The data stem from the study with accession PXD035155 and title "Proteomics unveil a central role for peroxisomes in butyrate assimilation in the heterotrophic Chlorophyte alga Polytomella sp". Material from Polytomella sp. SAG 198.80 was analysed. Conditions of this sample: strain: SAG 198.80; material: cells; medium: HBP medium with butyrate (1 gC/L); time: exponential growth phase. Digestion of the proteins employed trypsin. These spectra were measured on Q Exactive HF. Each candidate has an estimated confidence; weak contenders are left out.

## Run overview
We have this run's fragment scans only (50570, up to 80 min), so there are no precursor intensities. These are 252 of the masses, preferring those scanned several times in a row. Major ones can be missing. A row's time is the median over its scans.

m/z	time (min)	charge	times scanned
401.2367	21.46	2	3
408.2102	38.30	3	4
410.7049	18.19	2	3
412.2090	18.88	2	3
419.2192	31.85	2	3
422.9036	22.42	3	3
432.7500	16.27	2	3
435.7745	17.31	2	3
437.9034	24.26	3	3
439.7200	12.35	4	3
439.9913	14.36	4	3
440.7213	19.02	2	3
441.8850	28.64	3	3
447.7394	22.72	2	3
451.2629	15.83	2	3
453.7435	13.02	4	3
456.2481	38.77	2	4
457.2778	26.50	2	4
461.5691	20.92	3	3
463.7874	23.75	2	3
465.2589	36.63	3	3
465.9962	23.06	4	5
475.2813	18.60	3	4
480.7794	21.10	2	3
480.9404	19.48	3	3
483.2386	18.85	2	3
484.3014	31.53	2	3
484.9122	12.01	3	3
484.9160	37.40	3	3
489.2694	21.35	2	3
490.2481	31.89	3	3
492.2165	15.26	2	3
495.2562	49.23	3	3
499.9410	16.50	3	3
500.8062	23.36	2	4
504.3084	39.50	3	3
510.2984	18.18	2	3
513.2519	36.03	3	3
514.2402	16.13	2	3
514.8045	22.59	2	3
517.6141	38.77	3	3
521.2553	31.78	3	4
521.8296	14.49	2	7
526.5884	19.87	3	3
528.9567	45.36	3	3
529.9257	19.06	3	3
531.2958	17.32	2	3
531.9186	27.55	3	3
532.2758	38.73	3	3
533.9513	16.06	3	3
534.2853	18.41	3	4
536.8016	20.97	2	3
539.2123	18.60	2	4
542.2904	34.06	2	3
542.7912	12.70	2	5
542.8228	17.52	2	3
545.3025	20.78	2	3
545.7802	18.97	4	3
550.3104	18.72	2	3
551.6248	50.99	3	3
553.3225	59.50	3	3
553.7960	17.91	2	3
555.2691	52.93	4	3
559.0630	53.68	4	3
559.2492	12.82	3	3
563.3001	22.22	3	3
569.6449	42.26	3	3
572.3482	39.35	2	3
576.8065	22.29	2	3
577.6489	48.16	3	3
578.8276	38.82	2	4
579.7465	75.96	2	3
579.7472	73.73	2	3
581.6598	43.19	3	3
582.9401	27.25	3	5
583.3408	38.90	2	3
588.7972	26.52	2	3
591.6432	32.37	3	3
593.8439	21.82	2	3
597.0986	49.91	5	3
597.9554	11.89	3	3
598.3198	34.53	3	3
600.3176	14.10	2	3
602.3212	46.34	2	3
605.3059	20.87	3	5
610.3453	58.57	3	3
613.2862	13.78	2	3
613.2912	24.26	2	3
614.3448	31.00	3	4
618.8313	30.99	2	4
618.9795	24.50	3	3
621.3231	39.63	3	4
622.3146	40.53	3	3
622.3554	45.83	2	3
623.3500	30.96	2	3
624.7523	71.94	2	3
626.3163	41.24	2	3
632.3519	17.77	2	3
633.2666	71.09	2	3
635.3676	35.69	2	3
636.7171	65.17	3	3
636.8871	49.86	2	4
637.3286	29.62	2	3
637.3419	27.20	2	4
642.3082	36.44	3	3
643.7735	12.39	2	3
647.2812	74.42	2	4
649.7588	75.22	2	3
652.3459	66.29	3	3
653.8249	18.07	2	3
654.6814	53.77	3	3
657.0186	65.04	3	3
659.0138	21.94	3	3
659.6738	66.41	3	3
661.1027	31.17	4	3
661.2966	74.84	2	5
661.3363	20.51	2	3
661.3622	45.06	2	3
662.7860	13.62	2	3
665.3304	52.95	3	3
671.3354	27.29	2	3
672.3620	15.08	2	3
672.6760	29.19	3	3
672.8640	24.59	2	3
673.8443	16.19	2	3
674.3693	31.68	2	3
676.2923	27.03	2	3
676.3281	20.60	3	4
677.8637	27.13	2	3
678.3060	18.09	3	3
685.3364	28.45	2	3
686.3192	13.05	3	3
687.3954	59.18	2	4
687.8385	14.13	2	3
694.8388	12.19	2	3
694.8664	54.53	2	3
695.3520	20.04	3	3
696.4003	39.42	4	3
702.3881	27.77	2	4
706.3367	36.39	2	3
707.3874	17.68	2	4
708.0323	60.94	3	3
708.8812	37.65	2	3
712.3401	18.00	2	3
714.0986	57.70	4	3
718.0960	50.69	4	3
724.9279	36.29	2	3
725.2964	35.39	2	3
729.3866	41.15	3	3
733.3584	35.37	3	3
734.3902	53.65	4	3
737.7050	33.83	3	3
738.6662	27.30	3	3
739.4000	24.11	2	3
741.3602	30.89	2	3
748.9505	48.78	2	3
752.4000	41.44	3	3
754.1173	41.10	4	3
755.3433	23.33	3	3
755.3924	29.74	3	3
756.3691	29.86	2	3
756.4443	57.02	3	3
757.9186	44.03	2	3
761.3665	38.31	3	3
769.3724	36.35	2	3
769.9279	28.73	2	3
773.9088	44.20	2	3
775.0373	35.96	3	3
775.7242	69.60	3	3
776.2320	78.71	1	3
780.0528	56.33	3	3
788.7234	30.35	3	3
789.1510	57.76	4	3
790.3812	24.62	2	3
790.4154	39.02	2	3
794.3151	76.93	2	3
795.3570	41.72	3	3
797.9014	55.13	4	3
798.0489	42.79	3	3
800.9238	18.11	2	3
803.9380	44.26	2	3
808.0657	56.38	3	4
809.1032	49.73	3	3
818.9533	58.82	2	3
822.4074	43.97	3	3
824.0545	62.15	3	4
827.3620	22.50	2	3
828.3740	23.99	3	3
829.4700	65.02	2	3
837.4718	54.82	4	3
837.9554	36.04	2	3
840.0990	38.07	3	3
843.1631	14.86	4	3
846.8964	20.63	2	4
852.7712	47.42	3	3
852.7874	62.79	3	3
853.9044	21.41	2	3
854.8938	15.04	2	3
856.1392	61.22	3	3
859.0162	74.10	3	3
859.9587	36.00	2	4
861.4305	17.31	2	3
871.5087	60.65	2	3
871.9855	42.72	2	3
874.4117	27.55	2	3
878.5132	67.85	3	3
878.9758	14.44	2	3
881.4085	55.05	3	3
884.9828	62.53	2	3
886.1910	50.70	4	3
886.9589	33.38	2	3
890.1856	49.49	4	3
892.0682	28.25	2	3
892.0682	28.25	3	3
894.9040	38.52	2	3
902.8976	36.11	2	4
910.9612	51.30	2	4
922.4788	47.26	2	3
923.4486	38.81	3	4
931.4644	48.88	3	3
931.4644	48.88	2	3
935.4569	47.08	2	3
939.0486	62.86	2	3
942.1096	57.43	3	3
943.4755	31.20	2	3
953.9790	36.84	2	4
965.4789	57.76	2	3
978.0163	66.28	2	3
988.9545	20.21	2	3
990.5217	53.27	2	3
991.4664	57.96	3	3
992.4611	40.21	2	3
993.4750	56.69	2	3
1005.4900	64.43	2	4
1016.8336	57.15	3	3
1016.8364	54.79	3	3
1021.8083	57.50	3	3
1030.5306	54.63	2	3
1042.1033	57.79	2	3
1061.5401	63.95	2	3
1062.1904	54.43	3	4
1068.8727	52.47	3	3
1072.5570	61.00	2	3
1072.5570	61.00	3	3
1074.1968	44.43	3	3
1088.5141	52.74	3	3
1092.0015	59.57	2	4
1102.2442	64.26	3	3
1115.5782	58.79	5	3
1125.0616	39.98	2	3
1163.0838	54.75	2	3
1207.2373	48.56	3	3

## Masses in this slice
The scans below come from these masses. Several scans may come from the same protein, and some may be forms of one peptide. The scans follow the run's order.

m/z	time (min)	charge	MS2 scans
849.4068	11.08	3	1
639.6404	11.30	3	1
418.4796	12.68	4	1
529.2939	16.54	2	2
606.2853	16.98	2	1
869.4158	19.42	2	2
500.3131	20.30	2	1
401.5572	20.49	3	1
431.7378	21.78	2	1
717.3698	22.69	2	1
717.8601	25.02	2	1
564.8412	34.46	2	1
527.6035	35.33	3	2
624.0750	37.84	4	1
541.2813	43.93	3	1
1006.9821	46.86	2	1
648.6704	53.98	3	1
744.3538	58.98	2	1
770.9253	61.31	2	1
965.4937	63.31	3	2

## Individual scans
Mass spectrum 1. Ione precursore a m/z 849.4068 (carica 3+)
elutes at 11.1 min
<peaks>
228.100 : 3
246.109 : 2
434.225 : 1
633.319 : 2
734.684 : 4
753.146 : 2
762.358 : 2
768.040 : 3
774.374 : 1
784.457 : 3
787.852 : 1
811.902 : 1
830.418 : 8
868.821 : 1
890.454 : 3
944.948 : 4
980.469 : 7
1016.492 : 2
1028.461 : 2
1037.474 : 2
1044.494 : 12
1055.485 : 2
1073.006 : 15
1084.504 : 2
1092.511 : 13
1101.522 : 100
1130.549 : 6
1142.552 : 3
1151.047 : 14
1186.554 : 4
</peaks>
Top candidate: SSAVGGGAANDLRGGEQEKEAQSAEK 90%
From: HotDog ACOT-type domain-containing protein (PPAR00522_LOCUS14654, A0A7S0V8N1, Polytomella parva)
Annotated peaks:
m/z 228.100: b(3)-H2O+
m/z 246.109: b(3)+
m/z 434.225: y(4)+
m/z 633.319: y(6)+
m/z 762.358: y(7)+
m/z 830.418: y(15)++
m/z 890.454: y(8)+
m/z 944.948: y(17)++
m/z 980.469: y(18)++
m/z 1044.494: y(20)++
m/z 1073.006: y(21)++
m/z 1092.511: y(22)-H2O++
m/z 1101.522: y(22)++
m/z 1130.549: y(10)-NH3+
m/z 1142.552: y(23)-NH3++
m/z 1151.047: y(23)++
m/z 1186.554: y(24)++

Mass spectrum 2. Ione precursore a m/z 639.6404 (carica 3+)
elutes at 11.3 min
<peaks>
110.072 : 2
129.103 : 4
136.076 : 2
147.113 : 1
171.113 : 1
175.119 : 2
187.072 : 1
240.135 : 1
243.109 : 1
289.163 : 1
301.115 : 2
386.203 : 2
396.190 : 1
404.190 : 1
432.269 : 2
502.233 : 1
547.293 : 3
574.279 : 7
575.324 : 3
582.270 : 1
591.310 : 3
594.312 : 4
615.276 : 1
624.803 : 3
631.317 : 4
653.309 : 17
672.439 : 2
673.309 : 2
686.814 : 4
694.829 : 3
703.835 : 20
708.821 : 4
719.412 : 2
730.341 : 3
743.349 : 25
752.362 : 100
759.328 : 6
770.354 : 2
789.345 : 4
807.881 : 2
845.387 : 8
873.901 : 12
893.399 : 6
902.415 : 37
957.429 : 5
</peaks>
Top candidate: LGGGEPTGTGNGLGSDDRTR 99%
From: HotDog ACOT-type domain-containing protein (PPAR00522_LOCUS14654, A0A7S0V8N1, Polytomella parva)
Annotated peaks:
m/z 171.113: b(2)+
m/z 175.119: y(1)+
m/z 187.072: internal-GE
m/z 301.115: internal-GGGE
m/z 396.190: b(5)-H2O+
m/z 432.269: y(3)+
m/z 547.293: y(4)+
m/z 574.279: y(11)++
m/z 624.803: y(12)++
m/z 653.309: y(13)++
m/z 694.829: y(14)-H2O++
m/z 703.835: y(14)++
m/z 743.349: y(15)-H2O++
m/z 752.362: y(15)++
m/z 770.354: b(9)+
m/z 789.345: y(7)-NH3+
m/z 807.881: y(16)-H2O++
m/z 845.387: y(17)++
m/z 873.901: y(18)++
m/z 893.399: y(19)-H2O++
m/z 902.415: y(19)++

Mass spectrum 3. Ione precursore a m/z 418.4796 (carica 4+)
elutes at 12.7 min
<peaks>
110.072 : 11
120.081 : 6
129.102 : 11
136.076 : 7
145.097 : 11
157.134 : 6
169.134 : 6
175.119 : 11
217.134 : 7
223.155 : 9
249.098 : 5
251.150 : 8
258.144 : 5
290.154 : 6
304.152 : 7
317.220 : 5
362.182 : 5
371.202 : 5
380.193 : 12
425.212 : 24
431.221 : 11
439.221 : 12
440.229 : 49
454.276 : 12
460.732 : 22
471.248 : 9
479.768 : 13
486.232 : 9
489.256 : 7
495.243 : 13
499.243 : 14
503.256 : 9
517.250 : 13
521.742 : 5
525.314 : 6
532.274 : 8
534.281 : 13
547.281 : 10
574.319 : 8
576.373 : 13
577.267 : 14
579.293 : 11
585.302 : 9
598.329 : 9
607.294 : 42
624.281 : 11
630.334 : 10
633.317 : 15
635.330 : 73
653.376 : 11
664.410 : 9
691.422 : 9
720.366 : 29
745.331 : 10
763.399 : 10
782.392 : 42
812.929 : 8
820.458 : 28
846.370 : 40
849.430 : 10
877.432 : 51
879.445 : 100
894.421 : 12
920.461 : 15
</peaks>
Top candidate: HRPSEIEASPIHIGK 99%
From: HotDog ACOT-type domain-containing protein (PPAR00522_LOCUS14654, A0A7S0V8N1, Polytomella parva)
Annotated peaks:
m/z 110.072: immonium H
m/z 129.102: y(1)-H2O+
m/z 251.150: y(7)+++
m/z 304.152: b(5)++
m/z 317.220: y(3)+
m/z 425.212: b(7)++
m/z 454.276: y(4)+
m/z 460.732: b(8)++
m/z 495.243: b(9)-H2O++
m/z 607.294: b(5)+
m/z 664.410: y(6)+
m/z 720.366: b(6)+
m/z 849.430: b(7)+
m/z 920.461: b(8)+
Likely interfering peptide: EHLHLPVTC[Carbamidomethyl]VDHSK (4+), giving y(3)+ 371.202, b(3)+ 380.193, y(4)+ 486.232, b(4)+ 517.250, y(5)+ 585.302, b(5)+ 630.334, y(6)+ 745.331, y(7)+ 846.370

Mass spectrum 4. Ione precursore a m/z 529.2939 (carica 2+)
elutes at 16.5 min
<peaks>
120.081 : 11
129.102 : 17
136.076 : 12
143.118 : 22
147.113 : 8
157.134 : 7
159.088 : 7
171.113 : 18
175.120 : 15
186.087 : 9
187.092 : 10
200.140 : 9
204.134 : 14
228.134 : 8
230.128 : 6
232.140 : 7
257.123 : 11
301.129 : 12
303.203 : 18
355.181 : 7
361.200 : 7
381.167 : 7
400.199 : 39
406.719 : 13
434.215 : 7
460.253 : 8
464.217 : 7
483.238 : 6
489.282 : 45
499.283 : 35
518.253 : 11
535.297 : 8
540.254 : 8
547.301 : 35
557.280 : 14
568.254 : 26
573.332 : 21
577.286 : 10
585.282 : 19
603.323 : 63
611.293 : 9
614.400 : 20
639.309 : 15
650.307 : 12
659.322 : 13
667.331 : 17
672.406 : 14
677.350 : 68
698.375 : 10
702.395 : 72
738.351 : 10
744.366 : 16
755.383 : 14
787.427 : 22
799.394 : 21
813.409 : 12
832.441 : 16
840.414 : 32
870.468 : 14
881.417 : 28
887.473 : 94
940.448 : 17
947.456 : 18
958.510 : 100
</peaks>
Top candidate: VAGQVNWVGK 99%
From: HotDog ACOT-type domain-containing protein (PPAR00522_LOCUS14654, A0A7S0V8N1, Polytomella parva)
Annotated peaks:
m/z 129.102: y(1)-H2O+
m/z 143.118: a(2)+
m/z 147.113: y(1)+
m/z 171.113: b(2)+
m/z 200.140: a(3)+
m/z 204.134: y(2)+
m/z 228.134: b(3)+
m/z 257.123: internal-AGQ
m/z 303.203: y(3)+
m/z 400.199: internal-VNW
m/z 489.282: y(4)+
m/z 603.323: y(5)+
m/z 702.395: y(6)+
m/z 738.351: b(7)-NH3+
m/z 755.383: b(7)+
m/z 887.473: y(8)+
m/z 958.510: y(9)+

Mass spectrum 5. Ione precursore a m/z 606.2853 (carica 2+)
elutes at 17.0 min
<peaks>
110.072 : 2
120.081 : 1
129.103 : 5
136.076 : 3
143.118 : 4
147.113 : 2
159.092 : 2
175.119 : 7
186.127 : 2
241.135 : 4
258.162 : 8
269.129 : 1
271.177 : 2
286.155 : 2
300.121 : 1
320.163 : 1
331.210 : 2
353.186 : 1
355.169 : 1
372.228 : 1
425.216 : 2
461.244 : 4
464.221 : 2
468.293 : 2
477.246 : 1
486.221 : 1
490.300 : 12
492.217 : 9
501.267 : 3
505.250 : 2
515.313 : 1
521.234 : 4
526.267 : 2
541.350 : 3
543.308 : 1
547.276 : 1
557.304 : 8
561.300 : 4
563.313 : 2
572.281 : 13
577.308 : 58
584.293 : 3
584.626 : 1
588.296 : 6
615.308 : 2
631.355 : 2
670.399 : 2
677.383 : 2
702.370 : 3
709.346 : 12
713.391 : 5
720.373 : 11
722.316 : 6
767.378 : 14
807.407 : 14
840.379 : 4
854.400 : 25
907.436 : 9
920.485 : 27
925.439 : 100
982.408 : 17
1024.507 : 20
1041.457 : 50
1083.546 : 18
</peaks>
Top candidate: GIGGSMHFYSR 99%
From: Pyruvate dehydrogenase E1 component subunit alpha (PPAR00522_LOCUS11481, A0A7S0UY10, Polytomella parva)
Annotated peaks:
m/z 110.072: immonium H
m/z 120.081: immonium F
m/z 136.076: immonium Y
m/z 143.118: a(2)+
m/z 175.119: y(1)+
m/z 355.169: y(5)++
m/z 425.216: y(3)+
m/z 521.234: y(9)++
m/z 572.281: y(4)+
m/z 709.346: y(5)+
m/z 840.379: y(6)+
m/z 1041.457: y(9)+

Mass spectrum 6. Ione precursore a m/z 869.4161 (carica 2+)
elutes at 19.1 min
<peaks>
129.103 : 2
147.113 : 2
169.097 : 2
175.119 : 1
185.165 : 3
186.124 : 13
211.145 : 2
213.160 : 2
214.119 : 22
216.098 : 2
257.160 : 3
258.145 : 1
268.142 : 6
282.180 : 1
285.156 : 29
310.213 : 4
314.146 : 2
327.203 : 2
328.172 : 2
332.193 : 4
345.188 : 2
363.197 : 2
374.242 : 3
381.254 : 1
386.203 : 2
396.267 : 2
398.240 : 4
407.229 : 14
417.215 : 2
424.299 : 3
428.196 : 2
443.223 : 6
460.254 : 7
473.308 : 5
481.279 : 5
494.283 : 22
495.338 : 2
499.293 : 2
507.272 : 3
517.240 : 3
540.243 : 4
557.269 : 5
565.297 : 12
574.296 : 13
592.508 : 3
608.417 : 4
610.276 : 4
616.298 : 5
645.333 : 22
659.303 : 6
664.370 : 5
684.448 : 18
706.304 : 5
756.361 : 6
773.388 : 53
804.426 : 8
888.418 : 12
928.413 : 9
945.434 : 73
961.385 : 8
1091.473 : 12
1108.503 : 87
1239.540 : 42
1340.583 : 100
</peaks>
Top candidate: NVAITMYGDGAANQGQK 99%
From: Pyruvate dehydrogenase E1 component subunit alpha (PPAR00522_LOCUS11481, A0A7S0UY10, Polytomella parva)
Annotated peaks:
m/z 129.103: y(1)-H2O+
m/z 147.113: y(1)+
m/z 186.124: a(2)+
m/z 214.119: b(2)+
m/z 257.160: a(3)+
m/z 258.145: y(2)-NH3+
m/z 285.156: b(3)+
m/z 314.146: internal-ANQ
m/z 332.193: y(3)+
m/z 398.240: b(4)+
m/z 417.215: internal-AITM
m/z 443.223: y(4)-NH3+
m/z 460.254: y(4)+
m/z 481.279: b(5)-H2O+
m/z 499.293: b(5)+
m/z 557.269: y(5)-NH3+
m/z 574.296: y(5)+
m/z 645.333: y(6)+
m/z 756.361: y(8)-NH3+
m/z 773.388: y(8)+
m/z 888.418: y(9)+
m/z 928.413: y(10)-NH3+
m/z 945.434: y(10)+
m/z 1091.473: y(11)-NH3+
m/z 1108.503: y(11)+
m/z 1239.540: y(12)+
m/z 1340.583: y(13)+

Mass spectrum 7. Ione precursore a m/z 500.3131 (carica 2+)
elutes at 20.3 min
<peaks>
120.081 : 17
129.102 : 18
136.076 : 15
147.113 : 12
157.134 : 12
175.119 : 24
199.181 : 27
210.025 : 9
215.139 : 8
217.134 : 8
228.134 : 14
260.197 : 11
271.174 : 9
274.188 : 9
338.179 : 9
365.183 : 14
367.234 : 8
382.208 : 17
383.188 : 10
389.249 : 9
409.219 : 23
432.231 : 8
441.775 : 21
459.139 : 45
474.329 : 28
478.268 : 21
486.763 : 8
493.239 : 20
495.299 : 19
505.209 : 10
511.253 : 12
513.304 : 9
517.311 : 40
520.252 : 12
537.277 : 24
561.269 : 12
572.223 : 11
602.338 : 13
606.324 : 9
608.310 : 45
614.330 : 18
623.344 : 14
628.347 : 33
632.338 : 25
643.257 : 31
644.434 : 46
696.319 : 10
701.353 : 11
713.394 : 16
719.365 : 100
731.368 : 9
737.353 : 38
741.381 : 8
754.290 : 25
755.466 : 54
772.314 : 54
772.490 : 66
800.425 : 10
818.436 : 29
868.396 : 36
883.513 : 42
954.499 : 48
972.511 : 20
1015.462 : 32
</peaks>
Top candidate: VQQGITLIK 98%
From: Anaphase-promoting complex subunit 4 WD40 domain-containing protein (PPAR00522_LOCUS19662, A0A7S0VRF7, Polytomella parva)
Annotated peaks:
m/z 129.102: y(1)-H2O+
m/z 147.113: y(1)+
m/z 228.134: b(2)+
m/z 260.197: y(2)+
m/z 338.179: b(3)-H2O+
m/z 441.775: y(8)-H2O++
m/z 474.329: y(4)+
m/z 644.434: y(6)+
m/z 755.466: y(7)-NH3+
m/z 772.490: y(7)+
Likely interfering peptide: VKRDDVTASLVVSDQTLR (4+), giving y(1)+ 175.119, y(3)+ 389.249, y(4)+ 517.311, b(5)+ 614.330, y(5)+ 632.338, b(6)+ 713.394, y(6)+ 719.365, y(7)+ 818.436, b(9)+ 972.511

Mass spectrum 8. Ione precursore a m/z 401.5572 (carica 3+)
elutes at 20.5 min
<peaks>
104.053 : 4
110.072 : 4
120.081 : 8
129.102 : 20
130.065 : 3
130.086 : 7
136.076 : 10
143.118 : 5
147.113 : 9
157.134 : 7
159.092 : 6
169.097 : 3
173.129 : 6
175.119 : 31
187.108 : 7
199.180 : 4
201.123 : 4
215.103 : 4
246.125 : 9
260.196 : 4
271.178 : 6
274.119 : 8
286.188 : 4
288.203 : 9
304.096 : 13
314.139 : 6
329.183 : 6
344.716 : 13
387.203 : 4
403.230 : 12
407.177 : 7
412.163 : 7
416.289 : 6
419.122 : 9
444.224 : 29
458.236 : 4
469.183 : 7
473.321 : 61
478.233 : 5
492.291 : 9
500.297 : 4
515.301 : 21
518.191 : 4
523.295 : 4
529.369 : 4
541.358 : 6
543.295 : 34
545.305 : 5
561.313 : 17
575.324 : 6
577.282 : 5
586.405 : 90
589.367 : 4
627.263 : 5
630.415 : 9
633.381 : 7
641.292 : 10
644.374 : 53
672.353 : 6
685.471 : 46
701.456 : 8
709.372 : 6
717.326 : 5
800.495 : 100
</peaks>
Top candidate: VDGMDVLAVKR 99%
From: Pyruvate dehydrogenase E1 component subunit alpha (PPAR00522_LOCUS11481, A0A7S0UY10, Polytomella parva)
Annotated peaks:
m/z 104.053: immonium M
m/z 175.119: y(1)+
m/z 187.108: a(2)+
m/z 215.103: b(2)+
m/z 286.188: y(2)-NH3+
m/z 304.096: internal-DGM
m/z 419.122: internal-DGMD
m/z 473.321: y(4)+
m/z 518.191: b(5)+
m/z 543.295: y(10)-H2O++
m/z 586.405: y(5)+
m/z 685.471: y(6)+
m/z 800.495: y(7)+

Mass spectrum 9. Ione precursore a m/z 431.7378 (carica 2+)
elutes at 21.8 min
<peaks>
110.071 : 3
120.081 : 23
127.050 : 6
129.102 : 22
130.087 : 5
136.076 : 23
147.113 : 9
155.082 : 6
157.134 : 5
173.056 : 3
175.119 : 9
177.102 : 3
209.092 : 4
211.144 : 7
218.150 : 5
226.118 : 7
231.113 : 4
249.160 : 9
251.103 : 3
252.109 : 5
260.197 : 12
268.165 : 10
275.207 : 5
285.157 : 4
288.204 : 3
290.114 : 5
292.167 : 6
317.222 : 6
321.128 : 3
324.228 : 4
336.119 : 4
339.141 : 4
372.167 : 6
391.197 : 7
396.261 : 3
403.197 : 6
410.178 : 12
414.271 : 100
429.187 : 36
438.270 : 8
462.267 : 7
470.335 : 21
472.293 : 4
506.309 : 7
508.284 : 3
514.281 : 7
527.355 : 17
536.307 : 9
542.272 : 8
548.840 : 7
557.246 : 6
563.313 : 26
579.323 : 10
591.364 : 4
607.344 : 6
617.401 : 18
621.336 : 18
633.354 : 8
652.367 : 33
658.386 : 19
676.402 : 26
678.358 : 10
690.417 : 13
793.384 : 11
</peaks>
Top candidate: GDYIPGLK 99%
From: Pyruvate dehydrogenase E1 component subunit alpha (PPAR00522_LOCUS11481, A0A7S0UY10, Polytomella parva)
Annotated peaks:
m/z 129.102: y(1)-H2O+
m/z 130.087: y(1)-NH3+
m/z 136.076: immonium Y
m/z 147.113: y(1)+
m/z 173.056: b(2)+
m/z 260.197: y(2)+
m/z 268.165: internal-IPG
m/z 317.222: y(3)+
m/z 336.119: b(3)+
m/z 396.261: y(4)-H2O+
m/z 414.271: y(4)+
m/z 527.355: y(5)+
m/z 690.417: y(6)+

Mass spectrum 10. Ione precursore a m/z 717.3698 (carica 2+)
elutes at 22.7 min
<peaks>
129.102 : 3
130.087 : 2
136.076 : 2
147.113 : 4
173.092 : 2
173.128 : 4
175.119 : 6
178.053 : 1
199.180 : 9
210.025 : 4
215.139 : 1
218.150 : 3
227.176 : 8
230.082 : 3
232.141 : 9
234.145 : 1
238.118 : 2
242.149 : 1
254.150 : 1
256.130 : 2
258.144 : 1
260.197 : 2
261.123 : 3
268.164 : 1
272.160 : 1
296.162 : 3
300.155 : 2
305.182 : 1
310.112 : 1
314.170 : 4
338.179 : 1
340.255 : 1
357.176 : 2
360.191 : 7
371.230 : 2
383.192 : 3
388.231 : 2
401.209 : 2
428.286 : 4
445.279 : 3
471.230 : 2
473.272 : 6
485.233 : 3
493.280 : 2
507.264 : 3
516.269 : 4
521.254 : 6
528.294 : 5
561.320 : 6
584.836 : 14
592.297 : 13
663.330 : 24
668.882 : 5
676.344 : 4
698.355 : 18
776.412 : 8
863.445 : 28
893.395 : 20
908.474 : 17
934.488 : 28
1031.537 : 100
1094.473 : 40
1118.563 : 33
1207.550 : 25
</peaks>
Top candidate: LLLSNGC[Carbamidomethyl]DTAEIK 99%
From: Pyruvate dehydrogenase E1 component subunit alpha (PPAR00522_LOCUS11481, A0A7S0UY10, Polytomella parva)
Annotated peaks:
m/z 129.102: y(1)-H2O+
m/z 130.087: y(1)-NH3+
m/z 147.113: y(1)+
m/z 199.180: a(2)+
m/z 227.176: b(2)+
m/z 260.197: y(2)+
m/z 314.170: internal-AEI
m/z 340.255: b(3)+
m/z 371.230: y(3)-H2O+
m/z 561.320: y(5)+
m/z 676.344: y(6)+
m/z 893.395: y(8)+
m/z 1094.473: y(10)+
m/z 1207.550: y(11)+

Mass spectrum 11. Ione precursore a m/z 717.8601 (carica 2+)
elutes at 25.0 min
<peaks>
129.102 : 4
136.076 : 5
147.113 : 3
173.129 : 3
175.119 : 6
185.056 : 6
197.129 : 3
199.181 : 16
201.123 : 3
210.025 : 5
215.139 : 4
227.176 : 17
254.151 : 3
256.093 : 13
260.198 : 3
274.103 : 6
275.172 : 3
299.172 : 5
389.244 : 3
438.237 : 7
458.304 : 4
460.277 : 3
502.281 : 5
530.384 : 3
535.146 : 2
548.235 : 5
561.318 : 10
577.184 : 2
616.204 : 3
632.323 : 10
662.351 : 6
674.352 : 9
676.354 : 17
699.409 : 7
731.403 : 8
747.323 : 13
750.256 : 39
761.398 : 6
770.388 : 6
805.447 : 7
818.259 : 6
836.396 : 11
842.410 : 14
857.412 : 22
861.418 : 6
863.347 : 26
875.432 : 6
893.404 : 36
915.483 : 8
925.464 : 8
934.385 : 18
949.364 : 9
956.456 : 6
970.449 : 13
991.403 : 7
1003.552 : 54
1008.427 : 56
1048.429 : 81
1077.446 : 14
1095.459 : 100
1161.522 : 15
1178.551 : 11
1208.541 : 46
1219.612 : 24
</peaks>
Compared with scan 10, the neutral mass is about 0.98 Da heavier. Recurring here: scan 10's b(2)+, y(1)+, y(2)+, y(5)+, y(6)+ and y(8)+. Moved by the same mass: that scan's y(10)+ to 1095.459, y(11)+ to 1208.541.
Top candidate: LLLSN[Deamidated]GC[Carbamidomethyl]DTAEIK 99%
From: Pyruvate dehydrogenase E1 component subunit alpha (PPAR00522_LOCUS11481, A0A7S0UY10, Polytomella parva)
Annotated peaks:
m/z 129.102: y(1)-H2O+
m/z 147.113: y(1)+
m/z 199.181: a(2)+
m/z 227.176: b(2)+
m/z 260.198: y(2)+
m/z 389.244: y(3)+
m/z 460.277: y(4)+
m/z 548.235: y(10)++
m/z 561.318: y(5)+
m/z 676.354: y(6)+
m/z 836.396: y(7)+
m/z 893.404: y(8)+
m/z 991.403: y(9)-NH3+
m/z 1008.427: y(9)+
m/z 1077.446: y(10)-H2O+
m/z 1095.459: y(10)+
m/z 1208.541: y(11)+

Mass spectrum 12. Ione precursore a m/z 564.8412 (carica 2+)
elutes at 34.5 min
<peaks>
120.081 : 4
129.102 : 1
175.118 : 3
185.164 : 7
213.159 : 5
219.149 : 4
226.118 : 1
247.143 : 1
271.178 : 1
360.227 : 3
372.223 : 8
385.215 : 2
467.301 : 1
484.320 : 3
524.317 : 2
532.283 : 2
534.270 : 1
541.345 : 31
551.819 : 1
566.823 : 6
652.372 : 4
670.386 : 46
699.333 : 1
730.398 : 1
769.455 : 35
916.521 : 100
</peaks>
Top candidate: VIFVEGPVIR 99%
From: HotDog ACOT-type domain-containing protein (PPAR00522_LOCUS14654, A0A7S0V8N1, Polytomella parva)
Annotated peaks:
m/z 120.081: immonium F
m/z 175.118: y(1)+
m/z 185.164: a(2)+
m/z 213.159: b(2)+
m/z 219.149: internal-FV-CO
m/z 247.143: internal-FV
m/z 271.178: y(5)++
m/z 360.227: b(3)+
m/z 467.301: y(4)-NH3+
m/z 484.320: y(4)+
m/z 524.317: y(5)-NH3+
m/z 541.345: y(5)+
m/z 652.372: y(6)-H2O+
m/z 670.386: y(6)+
m/z 769.455: y(7)+
m/z 916.521: y(8)+

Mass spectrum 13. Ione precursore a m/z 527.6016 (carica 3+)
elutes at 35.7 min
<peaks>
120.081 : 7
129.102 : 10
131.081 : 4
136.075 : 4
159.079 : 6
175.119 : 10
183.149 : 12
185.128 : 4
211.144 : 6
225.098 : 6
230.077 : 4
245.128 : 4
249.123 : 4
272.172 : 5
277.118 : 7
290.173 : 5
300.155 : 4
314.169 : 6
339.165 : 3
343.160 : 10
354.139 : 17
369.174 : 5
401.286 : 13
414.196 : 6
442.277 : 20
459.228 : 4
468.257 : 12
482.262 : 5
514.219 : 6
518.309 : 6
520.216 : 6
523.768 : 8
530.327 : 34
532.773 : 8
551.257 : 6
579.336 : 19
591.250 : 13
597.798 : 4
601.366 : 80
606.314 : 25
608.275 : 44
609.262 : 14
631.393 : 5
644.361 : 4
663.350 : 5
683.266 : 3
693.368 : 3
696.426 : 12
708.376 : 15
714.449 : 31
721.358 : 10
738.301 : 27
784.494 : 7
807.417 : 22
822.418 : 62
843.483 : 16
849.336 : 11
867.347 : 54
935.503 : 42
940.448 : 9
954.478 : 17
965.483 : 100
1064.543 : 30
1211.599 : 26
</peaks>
Top candidate: SHEPSAEELAELIR 99%
From: HotDog ACOT-type domain-containing protein (PPAR00522_LOCUS14654, A0A7S0V8N1, Polytomella parva)
Annotated peaks:
m/z 175.119: y(1)+
m/z 225.098: b(2)+
m/z 314.169: internal-ELA
m/z 354.139: b(3)+
m/z 401.286: y(3)+
m/z 520.216: b(5)-H2O+
m/z 530.327: y(4)+
m/z 591.250: b(6)-H2O+
m/z 601.366: y(5)+
m/z 609.262: b(6)+
m/z 714.449: y(6)+
m/z 738.301: b(7)+
m/z 843.483: y(7)+
m/z 849.336: b(8)-H2O+
m/z 867.347: b(8)+

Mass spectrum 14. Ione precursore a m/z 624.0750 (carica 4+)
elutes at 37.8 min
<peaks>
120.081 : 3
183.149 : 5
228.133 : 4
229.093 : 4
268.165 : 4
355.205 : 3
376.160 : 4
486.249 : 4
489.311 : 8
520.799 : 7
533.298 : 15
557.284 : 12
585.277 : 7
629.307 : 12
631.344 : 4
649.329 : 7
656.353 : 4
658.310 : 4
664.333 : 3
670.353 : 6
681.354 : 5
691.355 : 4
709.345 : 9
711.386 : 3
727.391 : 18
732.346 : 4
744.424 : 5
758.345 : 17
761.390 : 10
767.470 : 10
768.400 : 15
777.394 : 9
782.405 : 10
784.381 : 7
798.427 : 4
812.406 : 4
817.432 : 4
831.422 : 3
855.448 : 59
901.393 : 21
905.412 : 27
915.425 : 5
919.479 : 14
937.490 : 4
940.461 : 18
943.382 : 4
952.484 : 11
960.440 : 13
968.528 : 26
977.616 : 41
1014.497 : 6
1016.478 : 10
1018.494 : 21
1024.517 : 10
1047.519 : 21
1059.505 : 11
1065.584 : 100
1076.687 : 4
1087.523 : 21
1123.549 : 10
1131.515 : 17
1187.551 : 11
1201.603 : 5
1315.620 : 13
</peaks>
Top candidate: NNFYGGHGIVGAQIPLGAGLAMAHK 99%
From: Pyruvate dehydrogenase E1 component subunit alpha (PPAR00522_LOCUS11481, A0A7S0UY10, Polytomella parva)
Annotated peaks:
m/z 120.081: immonium F
m/z 229.093: b(2)+
m/z 268.165: internal-PLG
m/z 355.205: y(3)+
m/z 376.160: b(3)+
m/z 486.249: y(4)+
m/z 533.298: y(11)++
m/z 557.284: y(5)+
m/z 585.277: b(12)-H2O++
m/z 658.310: b(13)++
m/z 727.391: y(7)+
m/z 798.427: y(8)+
m/z 855.448: y(9)+
m/z 960.440: b(9)+
m/z 968.528: y(10)+
m/z 1059.505: b(10)+
m/z 1065.584: y(11)+
m/z 1187.551: b(12)+
m/z 1315.620: b(13)+
Likely interfering peptide: INLFEGYYAR (2+), giving b(2)+ 228.133, y(5)+ 629.307, y(6)+ 758.345, y(7)+ 905.412, y(8)+ 1018.494

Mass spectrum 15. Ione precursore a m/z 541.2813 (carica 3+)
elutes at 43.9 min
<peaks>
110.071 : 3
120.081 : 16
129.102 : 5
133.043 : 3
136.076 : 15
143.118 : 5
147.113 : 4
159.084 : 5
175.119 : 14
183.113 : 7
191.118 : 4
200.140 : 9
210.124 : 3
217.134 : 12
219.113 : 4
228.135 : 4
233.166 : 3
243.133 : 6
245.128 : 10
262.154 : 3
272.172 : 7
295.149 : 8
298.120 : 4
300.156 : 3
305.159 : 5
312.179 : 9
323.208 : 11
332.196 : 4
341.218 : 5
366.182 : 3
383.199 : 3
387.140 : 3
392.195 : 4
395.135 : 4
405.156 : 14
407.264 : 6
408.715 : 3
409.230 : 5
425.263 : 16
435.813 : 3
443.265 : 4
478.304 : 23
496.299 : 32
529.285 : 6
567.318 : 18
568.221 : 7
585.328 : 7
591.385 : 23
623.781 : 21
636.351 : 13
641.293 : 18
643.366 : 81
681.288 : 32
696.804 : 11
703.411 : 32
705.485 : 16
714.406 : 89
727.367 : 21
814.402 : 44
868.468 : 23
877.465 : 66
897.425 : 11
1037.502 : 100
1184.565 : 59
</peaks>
Top candidate: QVLPFC[Carbamidomethyl]YAFAIHR 99%
From: HotDog ACOT-type domain-containing protein (PPAR00522_LOCUS14654, A0A7S0V8N1, Polytomella parva)
Annotated peaks:
m/z 110.071: immonium H
m/z 120.081: immonium F
m/z 133.043: immonium C(cam)
m/z 136.076: immonium Y
m/z 175.119: y(1)+
m/z 191.118: internal-AF-CO
m/z 200.140: a(2)+
m/z 210.124: b(2)-H2O+
m/z 217.134: internal-PF-CO
m/z 219.113: internal-AF
m/z 228.135: b(2)+
m/z 245.128: internal-PF
m/z 295.149: y(2)-NH3+
m/z 312.179: y(2)+
m/z 323.208: b(3)-H2O+
m/z 332.196: internal-FAI
m/z 341.218: b(3)+
m/z 395.135: internal-C[Carbamidomethyl]YA
m/z 405.156: internal-PFC[Carbamidomethyl]
m/z 425.263: y(3)+
m/z 496.299: y(4)+
m/z 568.221: internal-PFC[Carbamidomethyl]Y
m/z 643.366: y(5)+
m/z 714.406: y(6)+
m/z 727.367: b(6)-H2O+
m/z 877.465: y(7)+
m/z 1037.502: y(8)+
m/z 1184.565: y(9)+

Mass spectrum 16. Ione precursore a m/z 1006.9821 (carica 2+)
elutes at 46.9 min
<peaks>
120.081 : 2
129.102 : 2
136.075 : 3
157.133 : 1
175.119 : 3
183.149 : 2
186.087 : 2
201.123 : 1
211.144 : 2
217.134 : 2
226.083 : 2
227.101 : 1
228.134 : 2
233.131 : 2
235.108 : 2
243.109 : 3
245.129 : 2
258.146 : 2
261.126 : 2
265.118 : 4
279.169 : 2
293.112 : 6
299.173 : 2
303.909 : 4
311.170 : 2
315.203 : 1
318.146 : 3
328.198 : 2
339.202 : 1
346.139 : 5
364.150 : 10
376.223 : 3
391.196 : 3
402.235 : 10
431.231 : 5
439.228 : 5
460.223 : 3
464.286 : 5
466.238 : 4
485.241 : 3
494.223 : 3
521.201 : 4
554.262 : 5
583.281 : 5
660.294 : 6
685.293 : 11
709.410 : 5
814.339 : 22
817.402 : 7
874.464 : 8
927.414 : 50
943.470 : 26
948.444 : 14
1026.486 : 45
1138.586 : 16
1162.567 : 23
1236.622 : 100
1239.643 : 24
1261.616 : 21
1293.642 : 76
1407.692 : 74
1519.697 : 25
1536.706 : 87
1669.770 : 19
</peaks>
Top candidate: EYAIENGPIVLEMDTYR 99%
From: Pyruvate dehydrogenase E1 component subunit alpha (PPAR00522_LOCUS11481, A0A7S0UY10, Polytomella parva)
Annotated peaks:
m/z 136.075: immonium Y
m/z 175.119: y(1)+
m/z 183.149: internal-PI-CO
m/z 211.144: internal-PI
m/z 235.108: internal-YA
m/z 265.118: a(2)+
m/z 293.112: b(2)+
m/z 346.139: b(3)-H2O+
m/z 364.150: b(3)+
m/z 439.228: y(3)+
m/z 554.262: y(4)+
m/z 685.293: y(5)+
m/z 814.339: y(6)+
m/z 927.414: y(7)+
m/z 1026.486: y(8)+
m/z 1236.622: y(10)+
m/z 1293.642: y(11)+
m/z 1407.692: y(12)+
m/z 1519.697: y(13)-NH3+
m/z 1536.706: y(13)+

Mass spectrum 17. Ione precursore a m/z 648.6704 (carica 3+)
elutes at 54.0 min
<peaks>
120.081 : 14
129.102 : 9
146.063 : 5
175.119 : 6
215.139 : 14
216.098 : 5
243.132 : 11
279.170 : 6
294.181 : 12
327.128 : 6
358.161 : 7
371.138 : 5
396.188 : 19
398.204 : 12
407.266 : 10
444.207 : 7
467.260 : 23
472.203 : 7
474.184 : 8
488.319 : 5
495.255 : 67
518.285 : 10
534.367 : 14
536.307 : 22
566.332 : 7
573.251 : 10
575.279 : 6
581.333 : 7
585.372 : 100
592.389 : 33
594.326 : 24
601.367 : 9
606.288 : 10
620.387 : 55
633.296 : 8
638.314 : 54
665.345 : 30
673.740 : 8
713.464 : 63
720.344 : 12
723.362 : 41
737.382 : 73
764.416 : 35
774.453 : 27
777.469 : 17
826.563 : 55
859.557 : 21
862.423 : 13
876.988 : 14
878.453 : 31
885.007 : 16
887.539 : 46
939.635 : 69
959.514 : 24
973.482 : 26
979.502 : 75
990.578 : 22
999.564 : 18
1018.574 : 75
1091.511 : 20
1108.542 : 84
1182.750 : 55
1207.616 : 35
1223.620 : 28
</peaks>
Top candidate: IEPPSNVVETNVEELFK 99%
From: Pyruvate dehydrogenase E1 component subunit alpha (PPAR00522_LOCUS11481, A0A7S0UY10, Polytomella parva)
Annotated peaks:
m/z 120.081: immonium F
m/z 129.102: y(1)-H2O+
m/z 215.139: a(2)+
m/z 243.132: b(2)+
m/z 294.181: y(2)+
m/z 358.161: internal-VEE
m/z 396.188: internal-PPSN
m/z 398.204: internal-PSNV
m/z 407.266: y(3)+
m/z 444.207: internal-VETN
m/z 472.203: internal-NVEE
m/z 495.255: internal-PPSNV
m/z 536.307: y(4)+
m/z 594.326: internal-PPSNVV
m/z 638.314: b(6)+
m/z 665.345: y(5)+
m/z 720.344: b(7)-NH3+
m/z 737.382: b(7)+
m/z 764.416: y(6)+
m/z 878.453: y(7)+
m/z 979.502: y(8)+
m/z 1091.511: y(9)-NH3+
m/z 1108.542: y(9)+
m/z 1207.616: y(10)+

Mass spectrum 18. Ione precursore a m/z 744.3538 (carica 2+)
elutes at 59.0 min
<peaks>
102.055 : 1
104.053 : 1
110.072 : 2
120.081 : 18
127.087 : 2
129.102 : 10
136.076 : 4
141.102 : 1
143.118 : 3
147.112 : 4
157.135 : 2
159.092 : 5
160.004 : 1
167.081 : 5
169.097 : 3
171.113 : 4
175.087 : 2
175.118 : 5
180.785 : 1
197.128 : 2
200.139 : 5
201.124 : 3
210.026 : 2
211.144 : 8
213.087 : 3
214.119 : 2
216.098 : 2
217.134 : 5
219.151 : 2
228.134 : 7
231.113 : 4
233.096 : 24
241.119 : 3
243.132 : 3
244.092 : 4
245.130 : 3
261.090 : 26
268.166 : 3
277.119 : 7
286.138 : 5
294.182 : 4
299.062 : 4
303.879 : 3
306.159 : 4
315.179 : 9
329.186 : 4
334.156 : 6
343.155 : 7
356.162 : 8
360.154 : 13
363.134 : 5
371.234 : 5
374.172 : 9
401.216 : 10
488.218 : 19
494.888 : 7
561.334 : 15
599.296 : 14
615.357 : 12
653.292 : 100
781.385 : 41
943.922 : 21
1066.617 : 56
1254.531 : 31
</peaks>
Top candidate: unidentified

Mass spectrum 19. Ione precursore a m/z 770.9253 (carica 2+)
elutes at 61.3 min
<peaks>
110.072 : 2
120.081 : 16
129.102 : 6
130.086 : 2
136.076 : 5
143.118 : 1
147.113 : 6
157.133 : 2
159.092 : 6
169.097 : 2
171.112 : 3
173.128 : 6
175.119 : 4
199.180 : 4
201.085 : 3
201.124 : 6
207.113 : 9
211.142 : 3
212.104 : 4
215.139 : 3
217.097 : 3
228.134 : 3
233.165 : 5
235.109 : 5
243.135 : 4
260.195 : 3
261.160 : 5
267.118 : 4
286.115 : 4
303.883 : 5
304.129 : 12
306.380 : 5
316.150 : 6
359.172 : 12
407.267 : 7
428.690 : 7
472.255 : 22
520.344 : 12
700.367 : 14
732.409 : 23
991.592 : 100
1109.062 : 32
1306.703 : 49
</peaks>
Top candidate: FSSLDPNFLIFIK 99%
From: Importin N-terminal domain-containing protein (PPAR00522_LOCUS22172, A0A7S0VQ77, Polytomella parva)
Annotated peaks:
m/z 120.081: immonium F
m/z 129.102: y(1)-H2O+
m/z 130.086: y(1)-NH3+
m/z 147.113: y(1)+
m/z 173.128: internal-SL-CO
m/z 201.124: internal-SL
m/z 207.113: a(2)+
m/z 212.104: internal-PN
m/z 217.097: b(2)-H2O+
m/z 233.165: internal-FL-CO
m/z 235.109: b(2)+
m/z 260.195: y(2)+
m/z 261.160: internal-FL
m/z 304.129: b(3)-H2O+
m/z 316.150: internal-SLD
m/z 359.172: internal-PNF
m/z 407.267: y(3)+
m/z 472.255: internal-PNFL
m/z 520.344: y(4)+
m/z 732.409: internal-PNFLIF
m/z 991.592: y(8)+

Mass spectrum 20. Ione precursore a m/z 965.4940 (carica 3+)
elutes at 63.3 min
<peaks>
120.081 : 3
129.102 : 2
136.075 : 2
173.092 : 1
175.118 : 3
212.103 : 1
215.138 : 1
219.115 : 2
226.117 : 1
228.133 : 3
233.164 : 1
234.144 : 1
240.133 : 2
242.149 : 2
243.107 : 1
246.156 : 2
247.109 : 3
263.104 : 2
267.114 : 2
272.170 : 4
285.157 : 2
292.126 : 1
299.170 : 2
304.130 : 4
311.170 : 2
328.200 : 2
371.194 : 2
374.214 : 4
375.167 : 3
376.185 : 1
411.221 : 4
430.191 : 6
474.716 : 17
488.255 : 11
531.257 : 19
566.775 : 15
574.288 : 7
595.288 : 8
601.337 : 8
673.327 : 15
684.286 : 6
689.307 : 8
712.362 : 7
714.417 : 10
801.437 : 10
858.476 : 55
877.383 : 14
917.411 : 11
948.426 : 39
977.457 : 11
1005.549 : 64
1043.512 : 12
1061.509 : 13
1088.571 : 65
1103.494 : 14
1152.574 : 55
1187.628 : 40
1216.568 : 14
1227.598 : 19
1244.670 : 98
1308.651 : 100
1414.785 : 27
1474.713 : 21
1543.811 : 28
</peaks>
Top candidate: M[Oxidation]VGAGC[Carbamidomethyl]ATIALAGVGAGLGVM[Oxidation]FGSLINGAAR 99%
From: V-ATPase proteolipid subunit C-like domain-containing protein (PPAR00522_LOCUS22622, A0A6U0ZG24, Polytomella parva)
Annotated peaks:
m/z 120.081: immonium F
m/z 173.092: internal-AT
m/z 175.118: y(1)+
m/z 215.138: internal-TI
m/z 219.115: a(2)+
m/z 228.133: internal-IN
m/z 240.133: b(3)-CH4SO+
m/z 242.149: internal-LAG
m/z 243.107: internal-NGA
m/z 246.156: y(2)+
m/z 247.109: b(2)+
m/z 292.126: internal-FGS
m/z 299.170: internal-GAGL
m/z 304.130: b(3)+
m/z 311.170: b(4)-CH4SO+
m/z 374.214: y(4)+
m/z 375.167: b(4)+
m/z 488.255: y(5)+
m/z 601.337: y(6)+
m/z 714.417: y(7)+
m/z 858.476: y(9)+
m/z 877.383: b(9)+
m/z 948.426: b(10)+
m/z 1005.549: y(10)+
m/z 1043.512: b(11)-H2O+
m/z 1061.509: b(11)+
m/z 1088.571: y(11)-CH4SO+
m/z 1152.574: y(11)+
m/z 1244.670: y(13)-CH4SO+
m/z 1308.651: y(13)+

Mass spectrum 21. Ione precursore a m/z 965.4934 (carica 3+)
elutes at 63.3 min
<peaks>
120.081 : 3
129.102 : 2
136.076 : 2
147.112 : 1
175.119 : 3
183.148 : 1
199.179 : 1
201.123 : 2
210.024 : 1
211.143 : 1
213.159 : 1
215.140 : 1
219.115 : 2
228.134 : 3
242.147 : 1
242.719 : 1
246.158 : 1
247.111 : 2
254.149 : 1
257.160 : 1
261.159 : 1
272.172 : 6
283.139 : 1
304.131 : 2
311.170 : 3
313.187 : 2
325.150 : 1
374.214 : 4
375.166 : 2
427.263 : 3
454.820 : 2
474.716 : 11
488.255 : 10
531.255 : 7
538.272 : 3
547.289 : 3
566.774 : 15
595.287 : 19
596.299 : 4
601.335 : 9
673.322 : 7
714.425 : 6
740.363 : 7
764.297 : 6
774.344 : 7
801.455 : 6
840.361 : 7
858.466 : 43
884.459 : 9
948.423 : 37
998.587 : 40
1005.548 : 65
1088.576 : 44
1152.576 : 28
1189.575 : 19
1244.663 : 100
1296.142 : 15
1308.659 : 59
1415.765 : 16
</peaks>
The same precursor as scan 20 and at about the same time. The peaks in common include scan 20's y(4)+, y(5)+, y(6)+, y(7)+, y(9)+, y(10)+, y(11)+ and y(13)+.
Top candidate: M[Oxidation]VGAGC[Carbamidomethyl]ATIALAGVGAGLGVM[Oxidation]FGSLINGAAR 99%
From: V-ATPase proteolipid subunit C-like domain-containing protein (PPAR00522_LOCUS22622, A0A6U0ZG24, Polytomella parva)
Annotated peaks:
m/z 120.081: immonium F
m/z 175.119: y(1)+
m/z 201.123: internal-SL
m/z 215.140: internal-TI
m/z 219.115: a(2)+
m/z 228.134: internal-IN
m/z 242.147: internal-LAG
m/z 246.158: y(2)+
m/z 247.111: b(2)+
m/z 304.131: b(3)+
m/z 311.170: b(4)-CH4SO+
m/z 313.187: internal-ALAG
m/z 374.214: y(4)+
m/z 375.166: b(4)+
m/z 488.255: y(5)+
m/z 601.335: y(6)+
m/z 714.425: y(7)+
m/z 764.297: b(8)+
m/z 801.455: y(8)+
m/z 858.466: y(9)+
m/z 948.423: b(10)+
m/z 1005.548: y(10)+
m/z 1088.576: y(11)-CH4SO+
m/z 1152.576: y(11)+
m/z 1189.575: b(13)+
m/z 1244.663: y(13)-CH4SO+
m/z 1308.659: y(13)+

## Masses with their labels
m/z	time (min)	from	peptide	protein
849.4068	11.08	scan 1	SSAVGGGAANDLRGGEQEKEAQSAEK	HotDog ACOT-type domain-containing protein (A0A7S0V8N1)
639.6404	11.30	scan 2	LGGGEPTGTGNGLGSDDRTR	HotDog ACOT-type domain-containing protein (A0A7S0V8N1)
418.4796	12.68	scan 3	HRPSEIEASPIHIGK	HotDog ACOT-type domain-containing protein (A0A7S0V8N1)
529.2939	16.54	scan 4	VAGQVNWVGK	HotDog ACOT-type domain-containing protein (A0A7S0V8N1)
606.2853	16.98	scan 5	GIGGSMHFYSR	Pyruvate dehydrogenase E1 component subunit alpha (A0A7S0UY10)
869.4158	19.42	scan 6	NVAITMYGDGAANQGQK	Pyruvate dehydrogenase E1 component subunit alpha (A0A7S0UY10)
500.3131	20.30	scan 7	VQQGITLIK	Anaphase-promoting complex subunit 4 WD40 domain-containing protein (A0A7S0VRF7)
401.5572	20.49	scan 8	VDGMDVLAVKR	Pyruvate dehydrogenase E1 component subunit alpha (A0A7S0UY10)
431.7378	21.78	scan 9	GDYIPGLK	Pyruvate dehydrogenase E1 component subunit alpha (A0A7S0UY10)
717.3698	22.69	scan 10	LLLSNGC[Carbamidomethyl]DTAEIK	Pyruvate dehydrogenase E1 component subunit alpha (A0A7S0UY10)
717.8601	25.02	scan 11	LLLSN[Deamidated]GC[Carbamidomethyl]DTAEIK	Pyruvate dehydrogenase E1 component subunit alpha (A0A7S0UY10)
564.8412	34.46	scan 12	VIFVEGPVIR	HotDog ACOT-type domain-containing protein (A0A7S0V8N1)
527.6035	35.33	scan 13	SHEPSAEELAELIR	HotDog ACOT-type domain-containing protein (A0A7S0V8N1)
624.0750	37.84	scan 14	NNFYGGHGIVGAQIPLGAGLAMAHK	Pyruvate dehydrogenase E1 component subunit alpha (A0A7S0UY10)
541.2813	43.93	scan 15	QVLPFC[Carbamidomethyl]YAFAIHR	HotDog ACOT-type domain-containing protein (A0A7S0V8N1)
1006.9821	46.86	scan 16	EYAIENGPIVLEMDTYR	Pyruvate dehydrogenase E1 component subunit alpha (A0A7S0UY10)
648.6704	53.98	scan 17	IEPPSNVVETNVEELFK	Pyruvate dehydrogenase E1 component subunit alpha (A0A7S0UY10)
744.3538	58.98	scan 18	no label	-
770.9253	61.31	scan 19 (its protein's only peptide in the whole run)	FSSLDPNFLIFIK	Importin N-terminal domain-containing protein (A0A7S0VQ77) (rests on one peptide)
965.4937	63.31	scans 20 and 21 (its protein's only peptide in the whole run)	M[Oxidation]VGAGC[Carbamidomethyl]ATIALAGVGAGLGVM[Oxidation]FGSLINGAAR	V-ATPase proteolipid subunit C-like domain-containing protein (A0A6U0ZG24) (rests on one peptide)

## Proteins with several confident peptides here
- Scans 1, 2, 3, 4, 12, 13 and 15: 7 peptides of HotDog ACOT-type domain-containing protein (PPAR00522_LOCUS14654, A0A7S0V8N1, Polytomella parva). These scans cover residues 32-44, 173-182, 257-270, 299-318, 429-438, 527-552 and 571-585 of its 592 residues.
- Scans 5, 6, 8, 9, 10, 11, 14, 16 and 17: 8 peptides of Pyruvate dehydrogenase E1 component subunit alpha (PPAR00522_LOCUS11481, A0A7S0UY10, Polytomella parva). These scans cover residues 49-65, 150-160, 162-186, 192-208, 250-268, 275-291 and 326-338 of its 398 residues.